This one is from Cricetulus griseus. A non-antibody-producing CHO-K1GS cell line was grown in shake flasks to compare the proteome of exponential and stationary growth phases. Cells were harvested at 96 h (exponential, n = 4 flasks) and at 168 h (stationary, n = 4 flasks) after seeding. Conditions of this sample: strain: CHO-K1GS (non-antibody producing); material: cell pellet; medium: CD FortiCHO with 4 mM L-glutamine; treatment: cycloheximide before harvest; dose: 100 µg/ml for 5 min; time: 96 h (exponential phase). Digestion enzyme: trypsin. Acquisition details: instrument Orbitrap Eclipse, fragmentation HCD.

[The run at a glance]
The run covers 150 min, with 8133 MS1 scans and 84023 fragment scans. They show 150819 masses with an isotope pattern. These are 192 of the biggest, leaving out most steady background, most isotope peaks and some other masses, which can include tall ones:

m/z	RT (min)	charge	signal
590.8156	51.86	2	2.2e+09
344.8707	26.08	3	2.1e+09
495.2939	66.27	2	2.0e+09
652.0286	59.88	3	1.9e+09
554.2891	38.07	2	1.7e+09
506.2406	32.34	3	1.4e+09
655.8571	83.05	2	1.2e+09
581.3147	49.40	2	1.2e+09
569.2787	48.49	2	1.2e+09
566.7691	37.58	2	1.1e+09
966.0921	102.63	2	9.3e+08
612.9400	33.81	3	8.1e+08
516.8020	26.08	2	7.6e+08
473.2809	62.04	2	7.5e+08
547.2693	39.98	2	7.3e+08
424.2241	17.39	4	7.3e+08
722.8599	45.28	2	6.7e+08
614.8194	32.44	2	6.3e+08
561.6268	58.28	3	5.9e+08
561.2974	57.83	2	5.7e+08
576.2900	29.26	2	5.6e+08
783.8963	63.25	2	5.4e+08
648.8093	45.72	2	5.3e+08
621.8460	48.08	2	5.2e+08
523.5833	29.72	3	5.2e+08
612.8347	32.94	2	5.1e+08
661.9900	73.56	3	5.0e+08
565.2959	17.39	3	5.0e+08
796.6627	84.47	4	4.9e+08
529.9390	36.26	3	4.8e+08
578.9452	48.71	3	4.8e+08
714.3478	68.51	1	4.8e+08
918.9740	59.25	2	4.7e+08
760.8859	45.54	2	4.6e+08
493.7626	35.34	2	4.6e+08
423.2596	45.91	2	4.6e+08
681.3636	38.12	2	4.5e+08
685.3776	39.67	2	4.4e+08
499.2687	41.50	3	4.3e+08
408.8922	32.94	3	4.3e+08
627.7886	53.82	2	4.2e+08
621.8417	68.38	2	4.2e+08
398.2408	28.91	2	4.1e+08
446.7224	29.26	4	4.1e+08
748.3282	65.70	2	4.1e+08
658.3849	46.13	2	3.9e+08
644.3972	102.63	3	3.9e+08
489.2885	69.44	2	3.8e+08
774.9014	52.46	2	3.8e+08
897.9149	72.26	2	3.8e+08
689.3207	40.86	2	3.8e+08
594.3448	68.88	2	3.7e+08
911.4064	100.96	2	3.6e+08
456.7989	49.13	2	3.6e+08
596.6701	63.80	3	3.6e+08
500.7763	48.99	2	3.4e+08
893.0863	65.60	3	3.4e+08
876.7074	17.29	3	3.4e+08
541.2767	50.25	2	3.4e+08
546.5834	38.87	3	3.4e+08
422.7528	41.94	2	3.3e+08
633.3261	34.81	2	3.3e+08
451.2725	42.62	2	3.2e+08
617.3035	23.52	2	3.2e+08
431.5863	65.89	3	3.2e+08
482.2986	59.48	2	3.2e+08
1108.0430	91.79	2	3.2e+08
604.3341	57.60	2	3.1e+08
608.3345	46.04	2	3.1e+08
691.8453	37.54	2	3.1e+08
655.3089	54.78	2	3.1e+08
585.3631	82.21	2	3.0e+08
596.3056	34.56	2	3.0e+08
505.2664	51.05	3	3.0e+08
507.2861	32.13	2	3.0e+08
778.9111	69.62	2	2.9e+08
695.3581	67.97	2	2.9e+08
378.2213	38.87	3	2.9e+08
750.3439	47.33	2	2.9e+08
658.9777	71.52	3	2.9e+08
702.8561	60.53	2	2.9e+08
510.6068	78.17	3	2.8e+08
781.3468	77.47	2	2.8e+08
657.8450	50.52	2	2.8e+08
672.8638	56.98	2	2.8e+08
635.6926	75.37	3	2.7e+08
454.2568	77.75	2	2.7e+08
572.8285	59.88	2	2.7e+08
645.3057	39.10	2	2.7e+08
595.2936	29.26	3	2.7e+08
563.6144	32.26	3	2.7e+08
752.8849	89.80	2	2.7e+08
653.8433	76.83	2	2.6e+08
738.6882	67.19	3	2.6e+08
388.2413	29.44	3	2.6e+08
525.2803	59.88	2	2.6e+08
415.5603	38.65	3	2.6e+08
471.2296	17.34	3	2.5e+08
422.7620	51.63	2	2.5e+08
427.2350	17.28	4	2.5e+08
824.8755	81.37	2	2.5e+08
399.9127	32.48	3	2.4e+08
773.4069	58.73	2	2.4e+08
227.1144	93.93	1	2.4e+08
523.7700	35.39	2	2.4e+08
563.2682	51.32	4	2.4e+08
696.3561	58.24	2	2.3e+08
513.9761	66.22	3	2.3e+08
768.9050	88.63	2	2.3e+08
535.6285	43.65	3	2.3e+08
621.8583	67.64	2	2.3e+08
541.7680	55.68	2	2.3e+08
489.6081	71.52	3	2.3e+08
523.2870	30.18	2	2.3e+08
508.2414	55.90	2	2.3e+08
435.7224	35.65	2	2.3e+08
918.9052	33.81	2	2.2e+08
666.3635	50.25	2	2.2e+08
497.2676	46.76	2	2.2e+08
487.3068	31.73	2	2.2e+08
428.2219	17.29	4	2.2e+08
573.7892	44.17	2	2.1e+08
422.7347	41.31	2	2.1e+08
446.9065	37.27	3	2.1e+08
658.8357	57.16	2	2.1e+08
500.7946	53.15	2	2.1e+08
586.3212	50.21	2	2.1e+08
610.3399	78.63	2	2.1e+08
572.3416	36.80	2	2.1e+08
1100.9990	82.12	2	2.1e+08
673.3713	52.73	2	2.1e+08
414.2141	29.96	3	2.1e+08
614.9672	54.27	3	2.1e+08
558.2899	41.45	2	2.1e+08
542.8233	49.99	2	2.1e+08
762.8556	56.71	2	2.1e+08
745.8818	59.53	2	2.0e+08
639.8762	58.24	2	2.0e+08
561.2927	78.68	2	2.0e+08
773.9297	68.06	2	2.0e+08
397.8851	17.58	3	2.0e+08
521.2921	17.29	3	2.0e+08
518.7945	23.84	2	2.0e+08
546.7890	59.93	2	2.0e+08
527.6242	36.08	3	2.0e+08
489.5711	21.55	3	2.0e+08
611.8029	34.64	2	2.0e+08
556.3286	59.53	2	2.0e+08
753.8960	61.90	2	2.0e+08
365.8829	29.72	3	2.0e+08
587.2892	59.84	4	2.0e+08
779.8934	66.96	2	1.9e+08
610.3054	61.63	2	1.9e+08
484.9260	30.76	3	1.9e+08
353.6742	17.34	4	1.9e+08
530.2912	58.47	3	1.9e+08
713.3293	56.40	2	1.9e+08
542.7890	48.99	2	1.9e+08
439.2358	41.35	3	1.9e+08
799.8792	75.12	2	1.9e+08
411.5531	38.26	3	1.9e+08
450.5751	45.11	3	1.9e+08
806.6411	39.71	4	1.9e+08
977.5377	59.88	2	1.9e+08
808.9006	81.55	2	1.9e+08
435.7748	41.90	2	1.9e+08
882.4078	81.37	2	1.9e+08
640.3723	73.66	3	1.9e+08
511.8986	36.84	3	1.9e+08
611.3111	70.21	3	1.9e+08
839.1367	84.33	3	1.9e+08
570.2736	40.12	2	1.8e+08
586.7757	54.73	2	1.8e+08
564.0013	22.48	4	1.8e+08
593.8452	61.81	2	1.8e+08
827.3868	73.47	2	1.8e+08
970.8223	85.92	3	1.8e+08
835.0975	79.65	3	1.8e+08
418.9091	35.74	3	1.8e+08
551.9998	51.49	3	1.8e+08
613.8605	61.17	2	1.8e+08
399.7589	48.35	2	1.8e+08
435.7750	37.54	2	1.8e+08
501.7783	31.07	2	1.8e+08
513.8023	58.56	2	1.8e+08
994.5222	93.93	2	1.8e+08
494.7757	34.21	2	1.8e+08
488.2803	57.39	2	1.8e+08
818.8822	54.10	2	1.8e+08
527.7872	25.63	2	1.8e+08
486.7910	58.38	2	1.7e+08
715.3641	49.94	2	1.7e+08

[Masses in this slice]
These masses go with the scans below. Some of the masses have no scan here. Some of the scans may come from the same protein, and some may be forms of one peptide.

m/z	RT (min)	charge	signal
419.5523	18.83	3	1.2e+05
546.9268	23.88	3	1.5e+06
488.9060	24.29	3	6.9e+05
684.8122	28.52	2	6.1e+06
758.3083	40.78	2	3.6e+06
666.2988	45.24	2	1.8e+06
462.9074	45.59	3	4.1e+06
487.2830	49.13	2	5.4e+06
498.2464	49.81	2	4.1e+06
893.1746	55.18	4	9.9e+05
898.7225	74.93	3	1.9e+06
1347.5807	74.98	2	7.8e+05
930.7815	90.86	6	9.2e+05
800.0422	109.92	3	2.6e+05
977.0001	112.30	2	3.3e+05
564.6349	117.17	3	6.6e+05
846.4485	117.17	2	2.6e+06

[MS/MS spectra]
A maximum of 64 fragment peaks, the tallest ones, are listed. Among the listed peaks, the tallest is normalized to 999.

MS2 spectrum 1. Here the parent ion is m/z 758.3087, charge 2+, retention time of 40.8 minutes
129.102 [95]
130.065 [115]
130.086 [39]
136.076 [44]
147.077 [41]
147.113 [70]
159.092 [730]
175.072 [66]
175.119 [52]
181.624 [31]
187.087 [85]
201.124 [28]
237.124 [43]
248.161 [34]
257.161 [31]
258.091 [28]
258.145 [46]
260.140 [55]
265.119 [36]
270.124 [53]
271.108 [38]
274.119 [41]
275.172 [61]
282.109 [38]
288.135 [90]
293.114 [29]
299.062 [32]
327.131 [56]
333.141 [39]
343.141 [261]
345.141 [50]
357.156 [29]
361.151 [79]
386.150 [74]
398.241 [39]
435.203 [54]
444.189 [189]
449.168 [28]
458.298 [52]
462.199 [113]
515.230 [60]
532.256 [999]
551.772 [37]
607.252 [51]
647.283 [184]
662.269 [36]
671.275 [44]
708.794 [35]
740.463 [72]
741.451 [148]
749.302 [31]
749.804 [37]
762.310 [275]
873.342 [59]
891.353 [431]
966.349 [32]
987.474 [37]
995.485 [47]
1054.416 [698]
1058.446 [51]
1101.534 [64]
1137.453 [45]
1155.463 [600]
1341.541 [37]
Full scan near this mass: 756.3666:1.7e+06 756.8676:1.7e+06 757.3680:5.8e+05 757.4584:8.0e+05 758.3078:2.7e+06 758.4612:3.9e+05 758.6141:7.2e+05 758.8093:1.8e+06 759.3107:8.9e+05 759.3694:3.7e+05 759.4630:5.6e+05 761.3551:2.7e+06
Top hit: SSWTYEDDPC[Carbamidomethyl]QK
Confidence: secure
Fragment annotation: 129.102 -> y1-H2O | 130.086 -> y1-NH3 | 136.076 -> imm. Y | 147.077 -> a2 | 147.113 -> y1 | 159.092 -> imm. W | 175.072 -> b2 | 237.124 -> internal-TY-CO | 257.161 -> y2-H2O | 258.091 -> internal-PC[Carbamidomethyl] | 258.145 -> y2-NH3 | 260.140 -> internal-WT-CO | 265.119 -> internal-TY | 270.124 -> internal-WT-H2O | 274.119 -> internal-SW | 275.172 -> y2 | 288.135 -> internal-WT | 293.114 -> internal-YE | 343.141 -> b3-H2O | 361.151 -> b3 | 386.150 -> internal-PC[Carbamidomethyl]Q | 435.203 -> y3 | 444.189 -> b4-H2O | 462.199 -> b4 | 515.230 -> y4-NH3 | 532.256 -> y4 | 607.252 -> b5-H2O | 647.283 -> y5 | 662.269 -> y10-H2O 2+ | 671.275 -> y10 2+ | 749.302 -> precursor-H2O 2+ | 749.804 -> precursor-H2O 2+ iso1 | 762.310 -> y6 | 873.342 -> y7-H2O | 891.353 -> y7 | 966.349 -> b8-H2O | 1054.416 -> y8 | 1137.453 -> y9-H2O | 1155.463 -> y9 | 1341.541 -> y10

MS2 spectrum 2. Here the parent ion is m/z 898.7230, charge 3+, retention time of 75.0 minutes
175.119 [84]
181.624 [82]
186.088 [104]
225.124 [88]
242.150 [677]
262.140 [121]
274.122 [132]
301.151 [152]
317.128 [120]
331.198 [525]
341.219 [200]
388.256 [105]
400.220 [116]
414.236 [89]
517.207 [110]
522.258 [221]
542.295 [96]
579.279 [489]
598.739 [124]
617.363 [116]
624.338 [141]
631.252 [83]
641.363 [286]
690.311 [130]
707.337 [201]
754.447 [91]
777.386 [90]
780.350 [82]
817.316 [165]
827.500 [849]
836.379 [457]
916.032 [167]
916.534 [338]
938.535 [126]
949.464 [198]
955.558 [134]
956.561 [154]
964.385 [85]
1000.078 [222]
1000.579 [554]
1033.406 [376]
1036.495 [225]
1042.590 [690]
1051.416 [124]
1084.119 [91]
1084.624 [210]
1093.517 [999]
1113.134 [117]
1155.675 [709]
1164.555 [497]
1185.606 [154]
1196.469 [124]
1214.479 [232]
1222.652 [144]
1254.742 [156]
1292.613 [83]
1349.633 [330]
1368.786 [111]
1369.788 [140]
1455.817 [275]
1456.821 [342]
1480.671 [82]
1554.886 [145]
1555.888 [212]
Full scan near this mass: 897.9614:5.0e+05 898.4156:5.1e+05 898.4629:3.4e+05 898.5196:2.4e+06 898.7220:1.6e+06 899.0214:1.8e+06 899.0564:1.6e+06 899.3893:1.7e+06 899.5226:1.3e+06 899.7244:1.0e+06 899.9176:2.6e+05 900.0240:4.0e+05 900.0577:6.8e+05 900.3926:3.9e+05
Top hit: LC[Carbamidomethyl]GGAGDADFSYMGQAGSIEQGPYDK
Confidence: secure
Fragment annotation: 186.088 -> internal-GGA | 262.140 -> y2 | 274.122 -> b2 | 317.128 -> internal-MGQ | 522.258 -> y4 | 579.279 -> y5 | 631.252 -> b7 | 690.311 -> y6-NH3 | 707.337 -> y6 | 817.316 -> b9 | 836.379 -> y7 | 949.464 -> y8 | 964.385 -> b10 | 1033.406 -> b11-H2O | 1036.495 -> y9 | 1051.416 -> b11 | 1093.517 -> y10 | 1164.555 -> y11 | 1196.469 -> b12-H2O | 1214.479 -> b12 | 1292.613 -> y12 | 1349.633 -> y13 | 1480.671 -> y14
Looks chimeric with: LQVSNVLSQPLTQAAVK, 2+, precursor 898.52. Ions: 242.150 -> b2 | 341.219 -> b3 | 388.256 -> y4 | 542.295 -> b5 | 617.363 -> y6 | 641.363 -> b6 | 754.447 -> b7 | 827.500 -> y8 | 955.558 -> y9 | 1042.590 -> y10 | 1155.675 -> y11 | 1254.742 -> y12 | 1368.786 -> y13 | 1455.817 -> y14 | 1554.886 -> y15

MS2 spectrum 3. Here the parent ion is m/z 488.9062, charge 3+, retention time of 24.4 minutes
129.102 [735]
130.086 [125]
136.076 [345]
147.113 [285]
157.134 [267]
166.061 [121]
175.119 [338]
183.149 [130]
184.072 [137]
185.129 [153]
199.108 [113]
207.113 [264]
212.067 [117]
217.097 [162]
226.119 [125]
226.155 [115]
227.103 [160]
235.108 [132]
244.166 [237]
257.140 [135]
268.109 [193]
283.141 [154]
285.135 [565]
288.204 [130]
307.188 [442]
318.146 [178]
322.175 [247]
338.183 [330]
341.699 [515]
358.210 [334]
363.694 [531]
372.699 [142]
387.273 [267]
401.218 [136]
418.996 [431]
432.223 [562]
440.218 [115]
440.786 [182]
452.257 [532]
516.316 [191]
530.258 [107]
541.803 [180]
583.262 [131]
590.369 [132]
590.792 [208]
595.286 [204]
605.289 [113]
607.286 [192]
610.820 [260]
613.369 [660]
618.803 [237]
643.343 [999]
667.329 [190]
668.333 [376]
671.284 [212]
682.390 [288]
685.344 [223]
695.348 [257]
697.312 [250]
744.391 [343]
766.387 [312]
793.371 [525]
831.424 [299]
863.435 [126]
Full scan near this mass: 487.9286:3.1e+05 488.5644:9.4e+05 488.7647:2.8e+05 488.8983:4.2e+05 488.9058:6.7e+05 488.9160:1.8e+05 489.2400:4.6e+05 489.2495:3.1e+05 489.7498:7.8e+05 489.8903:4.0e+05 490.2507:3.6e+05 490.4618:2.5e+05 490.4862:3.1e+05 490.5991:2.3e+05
Top hit: FHTGNKS[Phospho]PEVLR
Confidence: secure
Fragment annotation: 175.119 -> y1 | 257.140 -> a2 | 285.135 -> b2 | 288.204 -> y2 | 307.188 -> y5 2+ | 341.699 -> y6-H3PO4 2+ | 387.273 -> y3 | 401.218 -> internal-TGNK | 516.316 -> y4 | 541.803 -> y10-H3PO4 2+ | 590.792 -> y10 2+ | 613.369 -> y5 | 667.329 -> b6-H2O | 682.390 -> y6-H3PO4 | 685.344 -> b6

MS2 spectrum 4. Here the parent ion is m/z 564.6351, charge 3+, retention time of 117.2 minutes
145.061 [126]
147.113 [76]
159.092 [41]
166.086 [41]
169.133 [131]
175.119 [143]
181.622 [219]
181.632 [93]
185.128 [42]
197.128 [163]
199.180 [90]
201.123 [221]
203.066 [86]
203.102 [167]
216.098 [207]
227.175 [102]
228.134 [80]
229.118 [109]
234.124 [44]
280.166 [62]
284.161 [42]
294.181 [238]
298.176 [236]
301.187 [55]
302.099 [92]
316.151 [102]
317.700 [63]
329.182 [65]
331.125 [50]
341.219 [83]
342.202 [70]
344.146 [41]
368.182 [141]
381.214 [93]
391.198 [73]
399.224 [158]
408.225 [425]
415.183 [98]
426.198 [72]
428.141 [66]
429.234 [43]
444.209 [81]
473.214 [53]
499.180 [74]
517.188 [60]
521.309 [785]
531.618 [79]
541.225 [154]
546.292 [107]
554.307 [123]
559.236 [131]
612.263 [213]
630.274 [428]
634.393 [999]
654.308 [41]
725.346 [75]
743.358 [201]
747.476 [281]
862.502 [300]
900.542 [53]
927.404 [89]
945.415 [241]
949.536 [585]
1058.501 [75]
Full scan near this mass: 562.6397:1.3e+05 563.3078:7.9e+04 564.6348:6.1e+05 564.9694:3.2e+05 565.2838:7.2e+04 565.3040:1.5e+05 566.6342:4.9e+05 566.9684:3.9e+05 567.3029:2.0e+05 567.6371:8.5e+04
Top hit: SGALDDALSDILINFK
Confidence: secure
Fragment annotation: 145.061 -> b2 | 147.113 -> y1 | 185.128 -> internal-AL | 199.180 -> internal-IL-CO | 201.123 -> internal-LS | 203.066 -> internal-SD | 216.098 -> b3 | 227.175 -> internal-IL | 228.134 -> internal-IN | 229.118 -> internal-LD | 294.181 -> y2 | 301.187 -> a4 | 302.099 -> internal-DDA | 316.151 -> internal-LSD | 317.700 -> y5 2+ | 329.182 -> b4 | 341.219 -> internal-LIN | 342.202 -> internal-DIL | 344.146 -> internal-LDD | 391.198 -> y3-NH3 | 408.225 -> y3 | 415.183 -> internal-ALDD | 426.198 -> b5-H2O | 429.234 -> internal-LSDI | 444.209 -> b5 | 521.309 -> y4 | 541.225 -> b6-H2O | 559.236 -> b6 | 612.263 -> b7-H2O | 630.274 -> b7 | 634.393 -> y5 | 725.346 -> b8-H2O | 743.358 -> b8 | 747.476 -> y6 | 862.502 -> y7 | 927.404 -> b10-H2O | 945.415 -> b10 | 949.536 -> y8 | 1058.501 -> b11

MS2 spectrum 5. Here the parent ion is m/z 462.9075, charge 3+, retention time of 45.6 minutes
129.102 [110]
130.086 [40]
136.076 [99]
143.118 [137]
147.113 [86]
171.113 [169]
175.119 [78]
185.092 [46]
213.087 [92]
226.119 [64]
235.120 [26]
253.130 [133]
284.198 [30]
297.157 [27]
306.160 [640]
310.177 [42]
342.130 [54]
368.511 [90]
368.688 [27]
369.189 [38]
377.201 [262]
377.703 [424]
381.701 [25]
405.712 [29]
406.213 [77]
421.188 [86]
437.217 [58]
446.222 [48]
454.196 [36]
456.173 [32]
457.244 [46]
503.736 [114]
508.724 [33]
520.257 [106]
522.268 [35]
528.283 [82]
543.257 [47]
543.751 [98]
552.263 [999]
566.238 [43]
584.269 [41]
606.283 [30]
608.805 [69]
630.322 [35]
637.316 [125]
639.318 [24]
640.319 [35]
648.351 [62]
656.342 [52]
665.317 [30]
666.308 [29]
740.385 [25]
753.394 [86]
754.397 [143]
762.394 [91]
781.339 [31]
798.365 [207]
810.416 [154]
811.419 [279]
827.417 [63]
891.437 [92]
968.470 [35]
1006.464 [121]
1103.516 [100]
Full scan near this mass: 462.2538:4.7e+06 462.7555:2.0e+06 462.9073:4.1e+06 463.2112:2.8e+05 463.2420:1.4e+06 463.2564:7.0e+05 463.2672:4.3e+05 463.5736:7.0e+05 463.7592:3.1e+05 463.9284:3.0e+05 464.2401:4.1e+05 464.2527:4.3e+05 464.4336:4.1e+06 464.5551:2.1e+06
Top hit: LGLPDENKVDMR
Confidence: secure
Fragment annotation: 143.118 -> a2 | 171.113 -> b2 | 175.119 -> y1 | 185.092 -> internal-PD-CO | 213.087 -> internal-PD | 284.198 -> b3 | 306.160 -> y2 | 342.130 -> internal-PDE | 368.511 -> y9 3+ | 381.701 -> y6 2+ | 421.188 -> y3 | 437.217 -> y7-H2O 2+ | 446.222 -> y7 2+ | 456.173 -> internal-PDEN | 503.736 -> y8 2+ | 520.257 -> y4 | 543.257 -> y9-H2O 2+ | 543.751 -> y9-NH3 2+ | 552.263 -> y9 2+ | 584.269 -> internal-PDENK | 608.805 -> y10 2+ | 637.316 -> y11 2+ | 648.351 -> y5 | 762.394 -> y6 | 891.437 -> y7 | 1006.464 -> y8 | 1103.516 -> y9
Looks chimeric with: LGPQAFYK, 2+, precursor 462.25. Ions: 147.113 -> y1 | 310.177 -> y2 | 457.244 -> y3 | 528.283 -> y4 | 656.342 -> y5 | 753.394 -> y6 | 810.416 -> y7

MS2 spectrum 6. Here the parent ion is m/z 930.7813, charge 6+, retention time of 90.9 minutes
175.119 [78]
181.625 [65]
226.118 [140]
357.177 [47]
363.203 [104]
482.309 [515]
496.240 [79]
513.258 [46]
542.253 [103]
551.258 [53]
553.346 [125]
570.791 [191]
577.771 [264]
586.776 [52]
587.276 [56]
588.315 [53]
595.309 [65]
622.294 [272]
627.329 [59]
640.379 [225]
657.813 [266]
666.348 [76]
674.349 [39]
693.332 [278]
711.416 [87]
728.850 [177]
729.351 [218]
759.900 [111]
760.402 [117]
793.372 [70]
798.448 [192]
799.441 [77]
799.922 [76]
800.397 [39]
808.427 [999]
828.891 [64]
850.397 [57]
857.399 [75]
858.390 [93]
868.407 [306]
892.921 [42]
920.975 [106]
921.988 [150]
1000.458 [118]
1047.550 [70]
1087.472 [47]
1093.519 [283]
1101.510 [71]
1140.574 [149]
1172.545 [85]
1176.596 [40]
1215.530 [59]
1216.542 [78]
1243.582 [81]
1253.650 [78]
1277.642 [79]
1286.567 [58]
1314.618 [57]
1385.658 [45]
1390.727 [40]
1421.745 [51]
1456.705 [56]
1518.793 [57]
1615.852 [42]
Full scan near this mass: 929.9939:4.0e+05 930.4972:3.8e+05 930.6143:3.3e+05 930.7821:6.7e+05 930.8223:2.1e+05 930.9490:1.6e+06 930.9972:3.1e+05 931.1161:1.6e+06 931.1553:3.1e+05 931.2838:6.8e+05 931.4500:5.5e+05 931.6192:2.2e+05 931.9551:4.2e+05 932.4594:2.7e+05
Top hit: no confident match

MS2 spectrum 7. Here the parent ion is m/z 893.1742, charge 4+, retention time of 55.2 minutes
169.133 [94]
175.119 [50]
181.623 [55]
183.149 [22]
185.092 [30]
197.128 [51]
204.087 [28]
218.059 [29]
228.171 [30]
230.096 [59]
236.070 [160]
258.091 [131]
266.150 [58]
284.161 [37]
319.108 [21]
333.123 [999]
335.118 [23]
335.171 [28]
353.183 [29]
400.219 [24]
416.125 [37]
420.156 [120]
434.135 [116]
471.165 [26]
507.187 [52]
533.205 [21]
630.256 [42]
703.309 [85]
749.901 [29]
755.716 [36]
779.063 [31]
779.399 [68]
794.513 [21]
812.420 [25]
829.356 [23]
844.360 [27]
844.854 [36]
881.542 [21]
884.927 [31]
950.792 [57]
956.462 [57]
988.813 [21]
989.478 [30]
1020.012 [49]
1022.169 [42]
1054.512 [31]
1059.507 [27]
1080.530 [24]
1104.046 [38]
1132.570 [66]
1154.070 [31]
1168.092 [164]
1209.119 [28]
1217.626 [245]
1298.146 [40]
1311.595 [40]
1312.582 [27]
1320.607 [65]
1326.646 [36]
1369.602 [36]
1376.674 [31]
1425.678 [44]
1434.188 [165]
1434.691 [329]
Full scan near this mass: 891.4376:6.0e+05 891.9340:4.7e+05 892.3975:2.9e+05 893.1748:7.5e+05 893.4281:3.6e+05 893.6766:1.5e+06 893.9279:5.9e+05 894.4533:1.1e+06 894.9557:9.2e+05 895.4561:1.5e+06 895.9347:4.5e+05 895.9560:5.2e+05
Top hit: KVPLKLDSEC[Carbamidomethyl]SLQGGTTHSPGAAVC[Carbamidomethyl]GTDPVSSPC[Carbamidomethyl]G
Confidence: probable
Fragment annotation: 169.133 -> internal-VP-CO | 185.092 -> internal-SP | 197.128 -> internal-VP | 218.059 -> y2-H2O | 228.171 -> b2 | 230.096 -> internal-PC[Carbamidomethyl]-CO | 236.070 -> y2 | 258.091 -> internal-PC[Carbamidomethyl] | 266.150 -> internal-PVS-H2O | 284.161 -> internal-PVS | 319.108 -> internal-C[Carbamidomethyl]GT | 333.123 -> y3 | 420.156 -> y4 | 434.135 -> internal-C[Carbamidomethyl]GTD | 507.187 -> y5 | 703.309 -> y7 | 749.901 -> b13 2+ | 779.063 -> b23 3+ | 779.399 -> b23 3+ iso1 | 794.513 -> b7 | 881.542 -> b8 | 956.462 -> b28 3+ | 988.813 -> b29 3+ | 1020.012 -> b19 2+ | 1132.570 -> b22 2+ | 1168.092 -> b23 2+ | 1209.119 -> b24-NH3 2+ | 1217.626 -> b24 2+ | 1376.674 -> b27 2+ | 1425.678 -> b28-NH3 2+ | 1434.188 -> b28 2+ | 1434.691 -> b28 2+ iso1

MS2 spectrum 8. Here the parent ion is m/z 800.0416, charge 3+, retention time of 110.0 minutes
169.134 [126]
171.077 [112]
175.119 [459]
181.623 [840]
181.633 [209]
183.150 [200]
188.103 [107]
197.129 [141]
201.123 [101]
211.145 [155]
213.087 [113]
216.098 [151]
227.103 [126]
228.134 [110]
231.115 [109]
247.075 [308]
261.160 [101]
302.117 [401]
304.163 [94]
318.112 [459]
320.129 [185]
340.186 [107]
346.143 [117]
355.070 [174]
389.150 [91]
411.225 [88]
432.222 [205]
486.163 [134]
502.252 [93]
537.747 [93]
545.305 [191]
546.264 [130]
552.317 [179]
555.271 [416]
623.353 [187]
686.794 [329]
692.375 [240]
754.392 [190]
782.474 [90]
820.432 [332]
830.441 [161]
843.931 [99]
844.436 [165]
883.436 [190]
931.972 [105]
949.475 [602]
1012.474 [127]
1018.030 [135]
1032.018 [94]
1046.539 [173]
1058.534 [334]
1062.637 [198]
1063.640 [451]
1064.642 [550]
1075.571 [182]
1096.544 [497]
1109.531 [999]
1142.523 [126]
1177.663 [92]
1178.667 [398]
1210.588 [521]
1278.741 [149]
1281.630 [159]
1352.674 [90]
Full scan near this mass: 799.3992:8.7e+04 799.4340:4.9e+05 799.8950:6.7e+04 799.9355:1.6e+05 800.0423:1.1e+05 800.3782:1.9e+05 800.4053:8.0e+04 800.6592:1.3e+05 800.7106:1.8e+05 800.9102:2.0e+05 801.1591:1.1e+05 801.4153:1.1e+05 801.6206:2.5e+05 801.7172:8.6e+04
Top hit: NTPIEALC[Carbamidomethyl]ENFPEEMATYLR
Confidence: secure
Fragment annotation: 175.119 -> y1 | 188.103 -> a2 | 216.098 -> b2 | 340.186 -> internal-PIE | 411.225 -> internal-PIEA | 546.264 -> y9-H2O 2+ | 552.317 -> y4 | 623.353 -> y5 | 754.392 -> y6 | 883.436 -> y7 | 1012.474 -> y8 | 1109.531 -> y9 | 1142.523 -> b10

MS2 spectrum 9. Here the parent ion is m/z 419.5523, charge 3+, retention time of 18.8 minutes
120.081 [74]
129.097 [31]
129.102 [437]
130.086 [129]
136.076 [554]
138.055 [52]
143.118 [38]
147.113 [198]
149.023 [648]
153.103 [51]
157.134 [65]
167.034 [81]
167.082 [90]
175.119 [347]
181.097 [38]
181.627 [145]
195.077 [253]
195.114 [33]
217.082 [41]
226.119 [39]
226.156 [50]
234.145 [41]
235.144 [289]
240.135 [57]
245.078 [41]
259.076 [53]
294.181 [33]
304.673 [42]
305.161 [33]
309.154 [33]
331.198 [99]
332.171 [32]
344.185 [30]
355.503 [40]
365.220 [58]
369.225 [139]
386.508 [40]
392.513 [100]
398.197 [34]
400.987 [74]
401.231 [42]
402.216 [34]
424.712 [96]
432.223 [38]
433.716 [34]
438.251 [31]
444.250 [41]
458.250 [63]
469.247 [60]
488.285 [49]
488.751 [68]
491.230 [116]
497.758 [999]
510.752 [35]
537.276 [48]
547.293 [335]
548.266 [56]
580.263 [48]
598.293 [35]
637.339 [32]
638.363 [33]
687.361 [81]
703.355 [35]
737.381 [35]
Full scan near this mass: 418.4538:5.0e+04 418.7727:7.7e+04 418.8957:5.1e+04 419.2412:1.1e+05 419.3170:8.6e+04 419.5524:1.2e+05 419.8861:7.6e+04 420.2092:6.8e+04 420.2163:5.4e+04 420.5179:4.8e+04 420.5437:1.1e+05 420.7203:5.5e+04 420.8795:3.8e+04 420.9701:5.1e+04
Top hit: YVGGPEREPPR
Confidence: favoured
Fragment annotation: 136.076 -> imm. Y | 175.119 -> y1 | 195.114 -> internal-PP | 235.144 -> a2 | 332.171 -> y9 3+ | 369.225 -> y3 | 432.223 -> y7-NH3 2+ | 469.247 -> y8 2+ | 488.751 -> y9-H2O 2+ | 497.758 -> y9 2+ | 547.293 -> y10 2+ | 637.339 -> y5-NH3

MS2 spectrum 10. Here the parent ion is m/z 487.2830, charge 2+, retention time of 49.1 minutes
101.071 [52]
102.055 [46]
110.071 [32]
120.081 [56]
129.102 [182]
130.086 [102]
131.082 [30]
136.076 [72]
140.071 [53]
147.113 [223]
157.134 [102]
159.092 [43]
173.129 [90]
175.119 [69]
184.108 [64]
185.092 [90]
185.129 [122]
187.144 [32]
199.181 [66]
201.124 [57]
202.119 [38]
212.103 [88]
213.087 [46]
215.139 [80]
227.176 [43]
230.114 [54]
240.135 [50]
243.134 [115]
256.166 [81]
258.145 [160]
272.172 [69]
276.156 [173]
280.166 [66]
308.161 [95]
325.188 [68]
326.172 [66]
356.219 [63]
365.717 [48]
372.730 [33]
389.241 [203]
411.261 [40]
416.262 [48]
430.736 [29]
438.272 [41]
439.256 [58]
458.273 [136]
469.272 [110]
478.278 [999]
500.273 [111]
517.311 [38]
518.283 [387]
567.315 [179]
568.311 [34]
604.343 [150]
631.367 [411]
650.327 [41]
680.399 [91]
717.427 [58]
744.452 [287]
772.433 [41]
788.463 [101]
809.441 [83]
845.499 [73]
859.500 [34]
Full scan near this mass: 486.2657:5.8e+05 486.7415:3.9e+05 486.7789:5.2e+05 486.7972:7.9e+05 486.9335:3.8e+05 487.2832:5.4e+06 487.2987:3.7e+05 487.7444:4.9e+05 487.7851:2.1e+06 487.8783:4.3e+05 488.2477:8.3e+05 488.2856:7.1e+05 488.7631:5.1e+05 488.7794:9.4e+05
Top hit: QTLLEIEK
Confidence: secure
Fragment annotation: 101.071 -> a1 | 102.055 -> imm. E | 129.102 -> y1-H2O | 130.086 -> y1-NH3 | 147.113 -> y1 | 187.144 -> internal-TL-CO | 199.181 -> internal-LL-CO | 202.119 -> a2 | 212.103 -> b2-H2O | 213.087 -> b2-NH3 | 215.139 -> internal-TL | 227.176 -> internal-LL | 230.114 -> b2 | 243.134 -> internal-LE | 258.145 -> y2-H2O | 276.156 -> y2 | 325.188 -> b3-H2O | 326.172 -> b3-NH3 | 356.219 -> internal-LLE | 372.730 -> y6 2+ | 389.241 -> y3 | 438.272 -> b4-H2O | 439.256 -> b4-NH3 | 478.278 -> precursor-H2O 2+ | 500.273 -> y4-H2O | 518.283 -> y4 | 567.315 -> b5-H2O | 631.367 -> y5 | 680.399 -> b6-H2O | 744.452 -> y6 | 809.441 -> b7-H2O | 845.499 -> y7
Looks chimeric with: LAALSASLAR, 2+, precursor 486.80. Ions: 175.119 -> y1 | 185.129 -> b2 | 256.166 -> b3 | 517.311 -> y5 | 604.343 -> y6 | 717.427 -> y7 | 788.463 -> y8 | 859.500 -> y9

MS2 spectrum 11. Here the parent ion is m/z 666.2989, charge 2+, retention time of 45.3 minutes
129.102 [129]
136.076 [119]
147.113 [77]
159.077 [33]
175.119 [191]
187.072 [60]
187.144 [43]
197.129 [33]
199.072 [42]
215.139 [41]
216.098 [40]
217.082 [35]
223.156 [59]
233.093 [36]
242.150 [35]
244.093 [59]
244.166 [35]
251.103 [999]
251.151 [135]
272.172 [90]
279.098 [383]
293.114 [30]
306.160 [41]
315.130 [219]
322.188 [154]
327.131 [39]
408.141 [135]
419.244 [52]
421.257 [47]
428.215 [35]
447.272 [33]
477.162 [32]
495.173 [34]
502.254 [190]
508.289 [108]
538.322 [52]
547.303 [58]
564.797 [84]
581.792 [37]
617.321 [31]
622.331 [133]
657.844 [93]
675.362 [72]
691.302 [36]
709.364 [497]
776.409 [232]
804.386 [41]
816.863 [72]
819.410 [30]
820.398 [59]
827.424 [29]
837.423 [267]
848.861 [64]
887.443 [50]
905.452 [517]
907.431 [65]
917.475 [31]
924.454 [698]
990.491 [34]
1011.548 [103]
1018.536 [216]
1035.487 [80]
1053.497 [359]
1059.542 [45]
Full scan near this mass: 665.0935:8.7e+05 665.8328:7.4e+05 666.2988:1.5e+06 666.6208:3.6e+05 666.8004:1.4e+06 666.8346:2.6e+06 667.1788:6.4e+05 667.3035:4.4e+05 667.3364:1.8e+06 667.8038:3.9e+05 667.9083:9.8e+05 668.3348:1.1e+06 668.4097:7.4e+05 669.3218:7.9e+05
Top hit: DYESQSNSVFR
Confidence: secure
Fragment annotation: 136.076 -> imm. Y | 175.119 -> y1 | 199.072 -> internal-ES-H2O | 216.098 -> internal-SQ | 217.082 -> internal-ES | 251.103 -> a2 | 279.098 -> b2 | 293.114 -> internal-YE | 322.188 -> y2 | 408.141 -> b3 | 421.257 -> y3 | 477.162 -> b4-H2O | 495.173 -> b4 | 508.289 -> y4 | 622.331 -> y5 | 709.364 -> y6 | 819.410 -> y7-H2O | 820.398 -> y7-NH3 | 837.423 -> y7 | 907.431 -> y8-NH3 | 924.454 -> y8 | 1035.487 -> y9-H2O | 1053.497 -> y9
Looks chimeric with: ADQIETQQLMR, 2+, precursor 666.83. Ions: 187.072 -> b2 | 306.160 -> y2 | 315.130 -> b3 | 419.244 -> y3 | 428.215 -> b4 | 547.303 -> y4 | 675.362 -> y5 | 776.409 -> y6 | 905.452 -> y7 | 1018.536 -> y8

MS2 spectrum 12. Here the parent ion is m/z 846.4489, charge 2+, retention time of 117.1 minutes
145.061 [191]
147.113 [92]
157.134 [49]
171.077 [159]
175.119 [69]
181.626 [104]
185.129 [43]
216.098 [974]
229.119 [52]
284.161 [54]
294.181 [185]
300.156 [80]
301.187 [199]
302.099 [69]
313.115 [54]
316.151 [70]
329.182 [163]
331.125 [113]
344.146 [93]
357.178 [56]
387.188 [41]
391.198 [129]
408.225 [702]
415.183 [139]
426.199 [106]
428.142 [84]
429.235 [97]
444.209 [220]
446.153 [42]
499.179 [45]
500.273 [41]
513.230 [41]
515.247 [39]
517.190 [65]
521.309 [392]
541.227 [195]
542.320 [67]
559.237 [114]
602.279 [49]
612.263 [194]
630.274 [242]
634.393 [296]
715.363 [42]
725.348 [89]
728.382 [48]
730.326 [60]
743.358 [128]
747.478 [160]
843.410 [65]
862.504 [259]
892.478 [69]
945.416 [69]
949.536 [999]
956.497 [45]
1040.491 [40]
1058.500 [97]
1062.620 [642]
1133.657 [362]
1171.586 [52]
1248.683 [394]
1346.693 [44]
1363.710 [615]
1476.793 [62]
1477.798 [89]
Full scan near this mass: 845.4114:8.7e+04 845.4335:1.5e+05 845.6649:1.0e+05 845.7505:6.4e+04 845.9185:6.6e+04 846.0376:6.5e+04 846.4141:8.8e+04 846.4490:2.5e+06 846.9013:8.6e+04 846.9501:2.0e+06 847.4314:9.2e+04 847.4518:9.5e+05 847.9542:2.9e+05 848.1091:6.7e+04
The same neutral mass as scan 4, in a different charge state and at about the same time. The peaks in common include scan 4's y1, y2, y3, y4, y5, y6, y7 and y8.
Top hit: SGALDDALSDILINFK
Confidence: secure
Fragment annotation: 145.061 -> b2 | 147.113 -> y1 | 157.134 -> internal-AL-CO | 185.129 -> internal-AL | 216.098 -> b3 | 229.119 -> internal-LD | 294.181 -> y2 | 300.156 -> internal-ALD | 301.187 -> a4 | 302.099 -> internal-DDA | 316.151 -> internal-LSD | 329.182 -> b4 | 344.146 -> internal-LDD | 357.178 -> internal-GALD | 387.188 -> internal-DALS | 391.198 -> y3-NH3 | 408.225 -> y3 | 415.183 -> internal-ALDD | 426.199 -> b5-H2O | 429.235 -> internal-LSDI | 444.209 -> b5 | 521.309 -> y4 | 541.227 -> b6-H2O | 559.237 -> b6 | 602.279 -> a7 | 612.263 -> b7-H2O | 630.274 -> b7 | 634.393 -> y5 | 715.363 -> a8 | 725.348 -> b8-H2O | 743.358 -> b8 | 747.478 -> y6 | 862.504 -> y7 | 945.416 -> b10 | 949.536 -> y8 | 1040.491 -> b11-H2O | 1058.500 -> b11 | 1062.620 -> y9 | 1133.657 -> y10 | 1171.586 -> b12 | 1248.683 -> y11 | 1346.693 -> y12-NH3 | 1363.710 -> y12 | 1476.793 -> y13 | 1477.798 -> y13 iso1

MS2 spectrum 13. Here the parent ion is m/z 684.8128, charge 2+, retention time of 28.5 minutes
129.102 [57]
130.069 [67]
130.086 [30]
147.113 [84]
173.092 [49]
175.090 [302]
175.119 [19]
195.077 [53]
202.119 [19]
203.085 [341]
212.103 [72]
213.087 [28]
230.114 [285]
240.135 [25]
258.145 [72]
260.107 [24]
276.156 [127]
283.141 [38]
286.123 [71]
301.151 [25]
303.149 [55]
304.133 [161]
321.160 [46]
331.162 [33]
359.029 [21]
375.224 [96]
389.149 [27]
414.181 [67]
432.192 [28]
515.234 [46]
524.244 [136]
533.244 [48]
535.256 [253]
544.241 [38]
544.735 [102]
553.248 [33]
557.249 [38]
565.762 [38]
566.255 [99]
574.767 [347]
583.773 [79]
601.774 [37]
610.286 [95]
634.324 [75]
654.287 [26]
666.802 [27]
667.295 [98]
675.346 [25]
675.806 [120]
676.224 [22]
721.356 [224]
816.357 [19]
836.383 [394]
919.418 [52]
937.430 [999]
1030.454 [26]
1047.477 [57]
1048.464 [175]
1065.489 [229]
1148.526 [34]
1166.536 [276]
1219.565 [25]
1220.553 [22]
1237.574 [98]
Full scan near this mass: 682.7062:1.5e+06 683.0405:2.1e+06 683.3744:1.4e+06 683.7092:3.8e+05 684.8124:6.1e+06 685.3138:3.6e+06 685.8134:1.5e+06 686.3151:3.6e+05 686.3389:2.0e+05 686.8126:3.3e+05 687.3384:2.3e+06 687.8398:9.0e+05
Top hit: MATQTDSVC[Carbamidomethyl]VEK
Confidence: secure
Fragment annotation: 129.102 -> y1-H2O | 130.086 -> y1-NH3 | 147.113 -> y1 | 173.092 -> internal-AT | 175.090 -> a2 | 202.119 -> internal-TQ-CO | 203.085 -> b2 | 212.103 -> internal-TQ-H2O | 230.114 -> internal-TQ | 258.145 -> y2-H2O | 260.107 -> internal-VC[Carbamidomethyl] | 276.156 -> y2 | 283.141 -> internal-ATQ-H2O | 286.123 -> b3-H2O | 301.151 -> internal-ATQ | 304.133 -> b3 | 331.162 -> internal-TQT | 375.224 -> y3 | 389.149 -> internal-C[Carbamidomethyl]VE | 414.181 -> b4-H2O | 432.192 -> b4 | 515.234 -> b5-H2O | 524.244 -> y9-H2O 2+ | 533.244 -> b5 | 535.256 -> y4 | 574.767 -> y10-H2O 2+ | 583.773 -> y10 2+ | 610.286 -> y11-H2O 2+ | 634.324 -> y5 | 675.806 -> precursor-H2O 2+ | 721.356 -> y6 | 816.357 -> b8-H2O | 836.383 -> y7 | 919.418 -> y8-H2O | 937.430 -> y8 | 1047.477 -> y9-H2O | 1048.464 -> y9-NH3 | 1065.489 -> y9 | 1148.526 -> y10-H2O | 1166.536 -> y10 | 1219.565 -> y11-H2O | 1220.553 -> y11-NH3 | 1237.574 -> y11

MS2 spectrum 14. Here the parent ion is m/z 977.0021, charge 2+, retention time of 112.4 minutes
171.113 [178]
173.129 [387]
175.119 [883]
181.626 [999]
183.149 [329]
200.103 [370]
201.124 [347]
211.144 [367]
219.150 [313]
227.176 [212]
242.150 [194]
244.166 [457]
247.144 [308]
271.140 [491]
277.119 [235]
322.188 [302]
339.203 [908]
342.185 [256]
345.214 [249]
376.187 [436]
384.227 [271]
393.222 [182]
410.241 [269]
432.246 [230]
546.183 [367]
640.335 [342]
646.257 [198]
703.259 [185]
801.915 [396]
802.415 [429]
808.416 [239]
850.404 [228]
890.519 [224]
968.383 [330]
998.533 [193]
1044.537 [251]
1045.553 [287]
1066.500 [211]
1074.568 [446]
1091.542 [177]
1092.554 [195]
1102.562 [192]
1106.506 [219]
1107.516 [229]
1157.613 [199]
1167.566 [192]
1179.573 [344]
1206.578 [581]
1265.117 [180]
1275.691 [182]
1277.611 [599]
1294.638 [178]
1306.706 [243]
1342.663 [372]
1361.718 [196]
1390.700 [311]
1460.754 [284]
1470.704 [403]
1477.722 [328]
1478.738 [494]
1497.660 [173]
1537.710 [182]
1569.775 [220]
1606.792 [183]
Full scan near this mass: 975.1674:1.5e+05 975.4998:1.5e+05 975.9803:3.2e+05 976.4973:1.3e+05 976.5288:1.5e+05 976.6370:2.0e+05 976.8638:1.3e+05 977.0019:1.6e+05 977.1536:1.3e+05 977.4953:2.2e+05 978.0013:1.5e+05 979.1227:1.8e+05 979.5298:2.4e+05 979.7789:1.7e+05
Top hit: unknown

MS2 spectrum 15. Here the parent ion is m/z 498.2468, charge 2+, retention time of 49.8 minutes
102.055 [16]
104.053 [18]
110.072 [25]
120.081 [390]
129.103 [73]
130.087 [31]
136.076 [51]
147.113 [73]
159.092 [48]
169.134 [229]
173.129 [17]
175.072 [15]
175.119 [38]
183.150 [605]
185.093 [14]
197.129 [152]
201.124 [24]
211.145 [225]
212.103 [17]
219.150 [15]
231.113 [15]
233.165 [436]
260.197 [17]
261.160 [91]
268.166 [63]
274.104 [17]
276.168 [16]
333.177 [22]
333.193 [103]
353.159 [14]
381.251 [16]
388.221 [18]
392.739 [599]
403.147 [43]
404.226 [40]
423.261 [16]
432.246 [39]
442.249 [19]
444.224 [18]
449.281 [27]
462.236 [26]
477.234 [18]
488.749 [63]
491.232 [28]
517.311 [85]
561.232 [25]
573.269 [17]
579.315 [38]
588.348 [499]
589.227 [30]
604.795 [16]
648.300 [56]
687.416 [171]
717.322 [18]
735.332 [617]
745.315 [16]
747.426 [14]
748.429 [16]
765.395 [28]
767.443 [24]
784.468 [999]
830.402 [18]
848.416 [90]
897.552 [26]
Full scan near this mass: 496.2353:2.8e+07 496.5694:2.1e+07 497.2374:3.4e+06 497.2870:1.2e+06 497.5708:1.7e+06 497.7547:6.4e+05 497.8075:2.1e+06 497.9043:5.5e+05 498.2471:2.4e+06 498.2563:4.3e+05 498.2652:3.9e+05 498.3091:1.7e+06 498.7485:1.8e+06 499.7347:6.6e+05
Top hit: FLSGEEWK
Confidence: secure
Fragment annotation: 102.055 -> imm. E | 120.081 -> imm. F | 129.103 -> y1-H2O | 130.087 -> y1-NH3 | 147.113 -> y1 | 159.092 -> imm. W | 233.165 -> a2 | 261.160 -> b2 | 274.104 -> internal-SGE | 333.193 -> y2 | 403.147 -> internal-SGEE | 444.224 -> y3-H2O | 462.236 -> y3 | 573.269 -> y4-H2O | 648.300 -> y5 | 717.322 -> y6-H2O | 735.332 -> y6 | 830.402 -> y7-H2O | 848.416 -> y7
Looks chimeric with: PLPVALQTR, 2+, precursor 497.81. Ions: 175.119 -> y1 | 211.145 -> b2 | 276.168 -> y2 | 404.226 -> y3 | 517.311 -> y4 | 588.348 -> y5 | 687.416 -> y6 | 784.468 -> y7 | 897.552 -> y8

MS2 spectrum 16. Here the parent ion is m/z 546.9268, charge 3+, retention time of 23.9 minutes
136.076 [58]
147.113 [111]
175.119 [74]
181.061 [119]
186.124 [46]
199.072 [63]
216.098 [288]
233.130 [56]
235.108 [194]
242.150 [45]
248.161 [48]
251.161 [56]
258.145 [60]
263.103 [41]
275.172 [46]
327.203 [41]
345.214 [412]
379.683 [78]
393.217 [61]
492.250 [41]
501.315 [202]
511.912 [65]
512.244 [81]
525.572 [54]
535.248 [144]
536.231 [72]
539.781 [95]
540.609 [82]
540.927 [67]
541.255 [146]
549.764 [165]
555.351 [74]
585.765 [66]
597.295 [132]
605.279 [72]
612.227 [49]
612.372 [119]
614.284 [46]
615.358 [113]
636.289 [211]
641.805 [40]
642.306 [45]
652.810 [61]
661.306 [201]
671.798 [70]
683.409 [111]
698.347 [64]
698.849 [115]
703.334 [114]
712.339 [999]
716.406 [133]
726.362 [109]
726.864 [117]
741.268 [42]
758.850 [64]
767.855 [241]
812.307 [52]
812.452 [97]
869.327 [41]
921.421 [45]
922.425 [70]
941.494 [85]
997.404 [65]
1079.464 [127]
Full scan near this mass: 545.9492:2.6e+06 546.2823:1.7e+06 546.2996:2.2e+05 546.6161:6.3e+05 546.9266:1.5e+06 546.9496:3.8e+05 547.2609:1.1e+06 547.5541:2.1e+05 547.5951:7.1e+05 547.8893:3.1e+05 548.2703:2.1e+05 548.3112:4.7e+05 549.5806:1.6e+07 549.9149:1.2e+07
Top hit: SQTEDHEEAGPLPTK
Confidence: secure
Fragment annotation: 147.113 -> y1 | 199.072 -> b2-NH3 | 216.098 -> b2 | 248.161 -> y2 | 327.203 -> y3-H2O | 345.214 -> y3 | 539.781 -> y10 2+ | 540.927 -> precursor-H2O 3+ | 541.255 -> precursor-NH3 3+ | 555.351 -> y5 | 597.295 -> y11 2+ | 612.372 -> y6 | 652.810 -> y12-H2O 2+ | 683.409 -> y7 | 703.334 -> y13-H2O 2+ | 712.339 -> y13 2+ | 767.855 -> y14-NH3 2+ | 812.452 -> y8 | 941.494 -> y9

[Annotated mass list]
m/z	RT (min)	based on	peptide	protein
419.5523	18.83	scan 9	YVGGPEREPPR (uncertain)	Clcc1, if the peptide is right
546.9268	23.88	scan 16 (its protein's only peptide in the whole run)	SQTEDHEEAGPLPTK	Tmem59 (rests on one peptide)
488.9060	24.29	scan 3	FHTGNKS[Phospho]PEVLR	Clcc1
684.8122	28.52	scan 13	MATQTDSVC[Carbamidomethyl]VEK	Clcc1
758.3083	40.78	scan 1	SSWTYEDDPC[Carbamidomethyl]QK	Clcc1
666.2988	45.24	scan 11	DYESQSNSVFR	Clcc1
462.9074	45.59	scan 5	LGLPDENKVDMR	Clcc1
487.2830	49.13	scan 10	QTLLEIEK	Clcc1
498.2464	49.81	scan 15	FLSGEEWK	Clcc1
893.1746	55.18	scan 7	KVPLKLDSEC[Carbamidomethyl]SLQGGTTHSPGAAVC[Carbamidomethyl]GTDPVSSPC[Carbamidomethyl]G	Clcc1
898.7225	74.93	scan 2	LC[Carbamidomethyl]GGAGDADFSYMGQAGSIEQGPYDK	Clcc1
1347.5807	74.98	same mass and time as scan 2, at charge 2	LC[Carbamidomethyl]GGAGDADFSYMGQAGSIEQGPYDK	Clcc1
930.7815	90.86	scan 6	unknown	-
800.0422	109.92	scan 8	NTPIEALC[Carbamidomethyl]ENFPEEMATYLR	Csnk1g1
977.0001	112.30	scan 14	unknown	-
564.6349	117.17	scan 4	SGALDDALSDILINFK	Clcc1
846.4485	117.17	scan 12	SGALDDALSDILINFK	Clcc1

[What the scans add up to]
- Scans 1, 2, 3, 4, 5, 7, 10, 11, 12, 13 and 15: 10 peptides of Chloride channel CLIC-like protein 1 (Clcc1, A0A9J7FA35). These scans cover residues 120-130, 143-154, 164-195, 279-290, 303-314, 422-447, 465-476 and 541-575 of its 575 residues. Scan 9 may belong here too.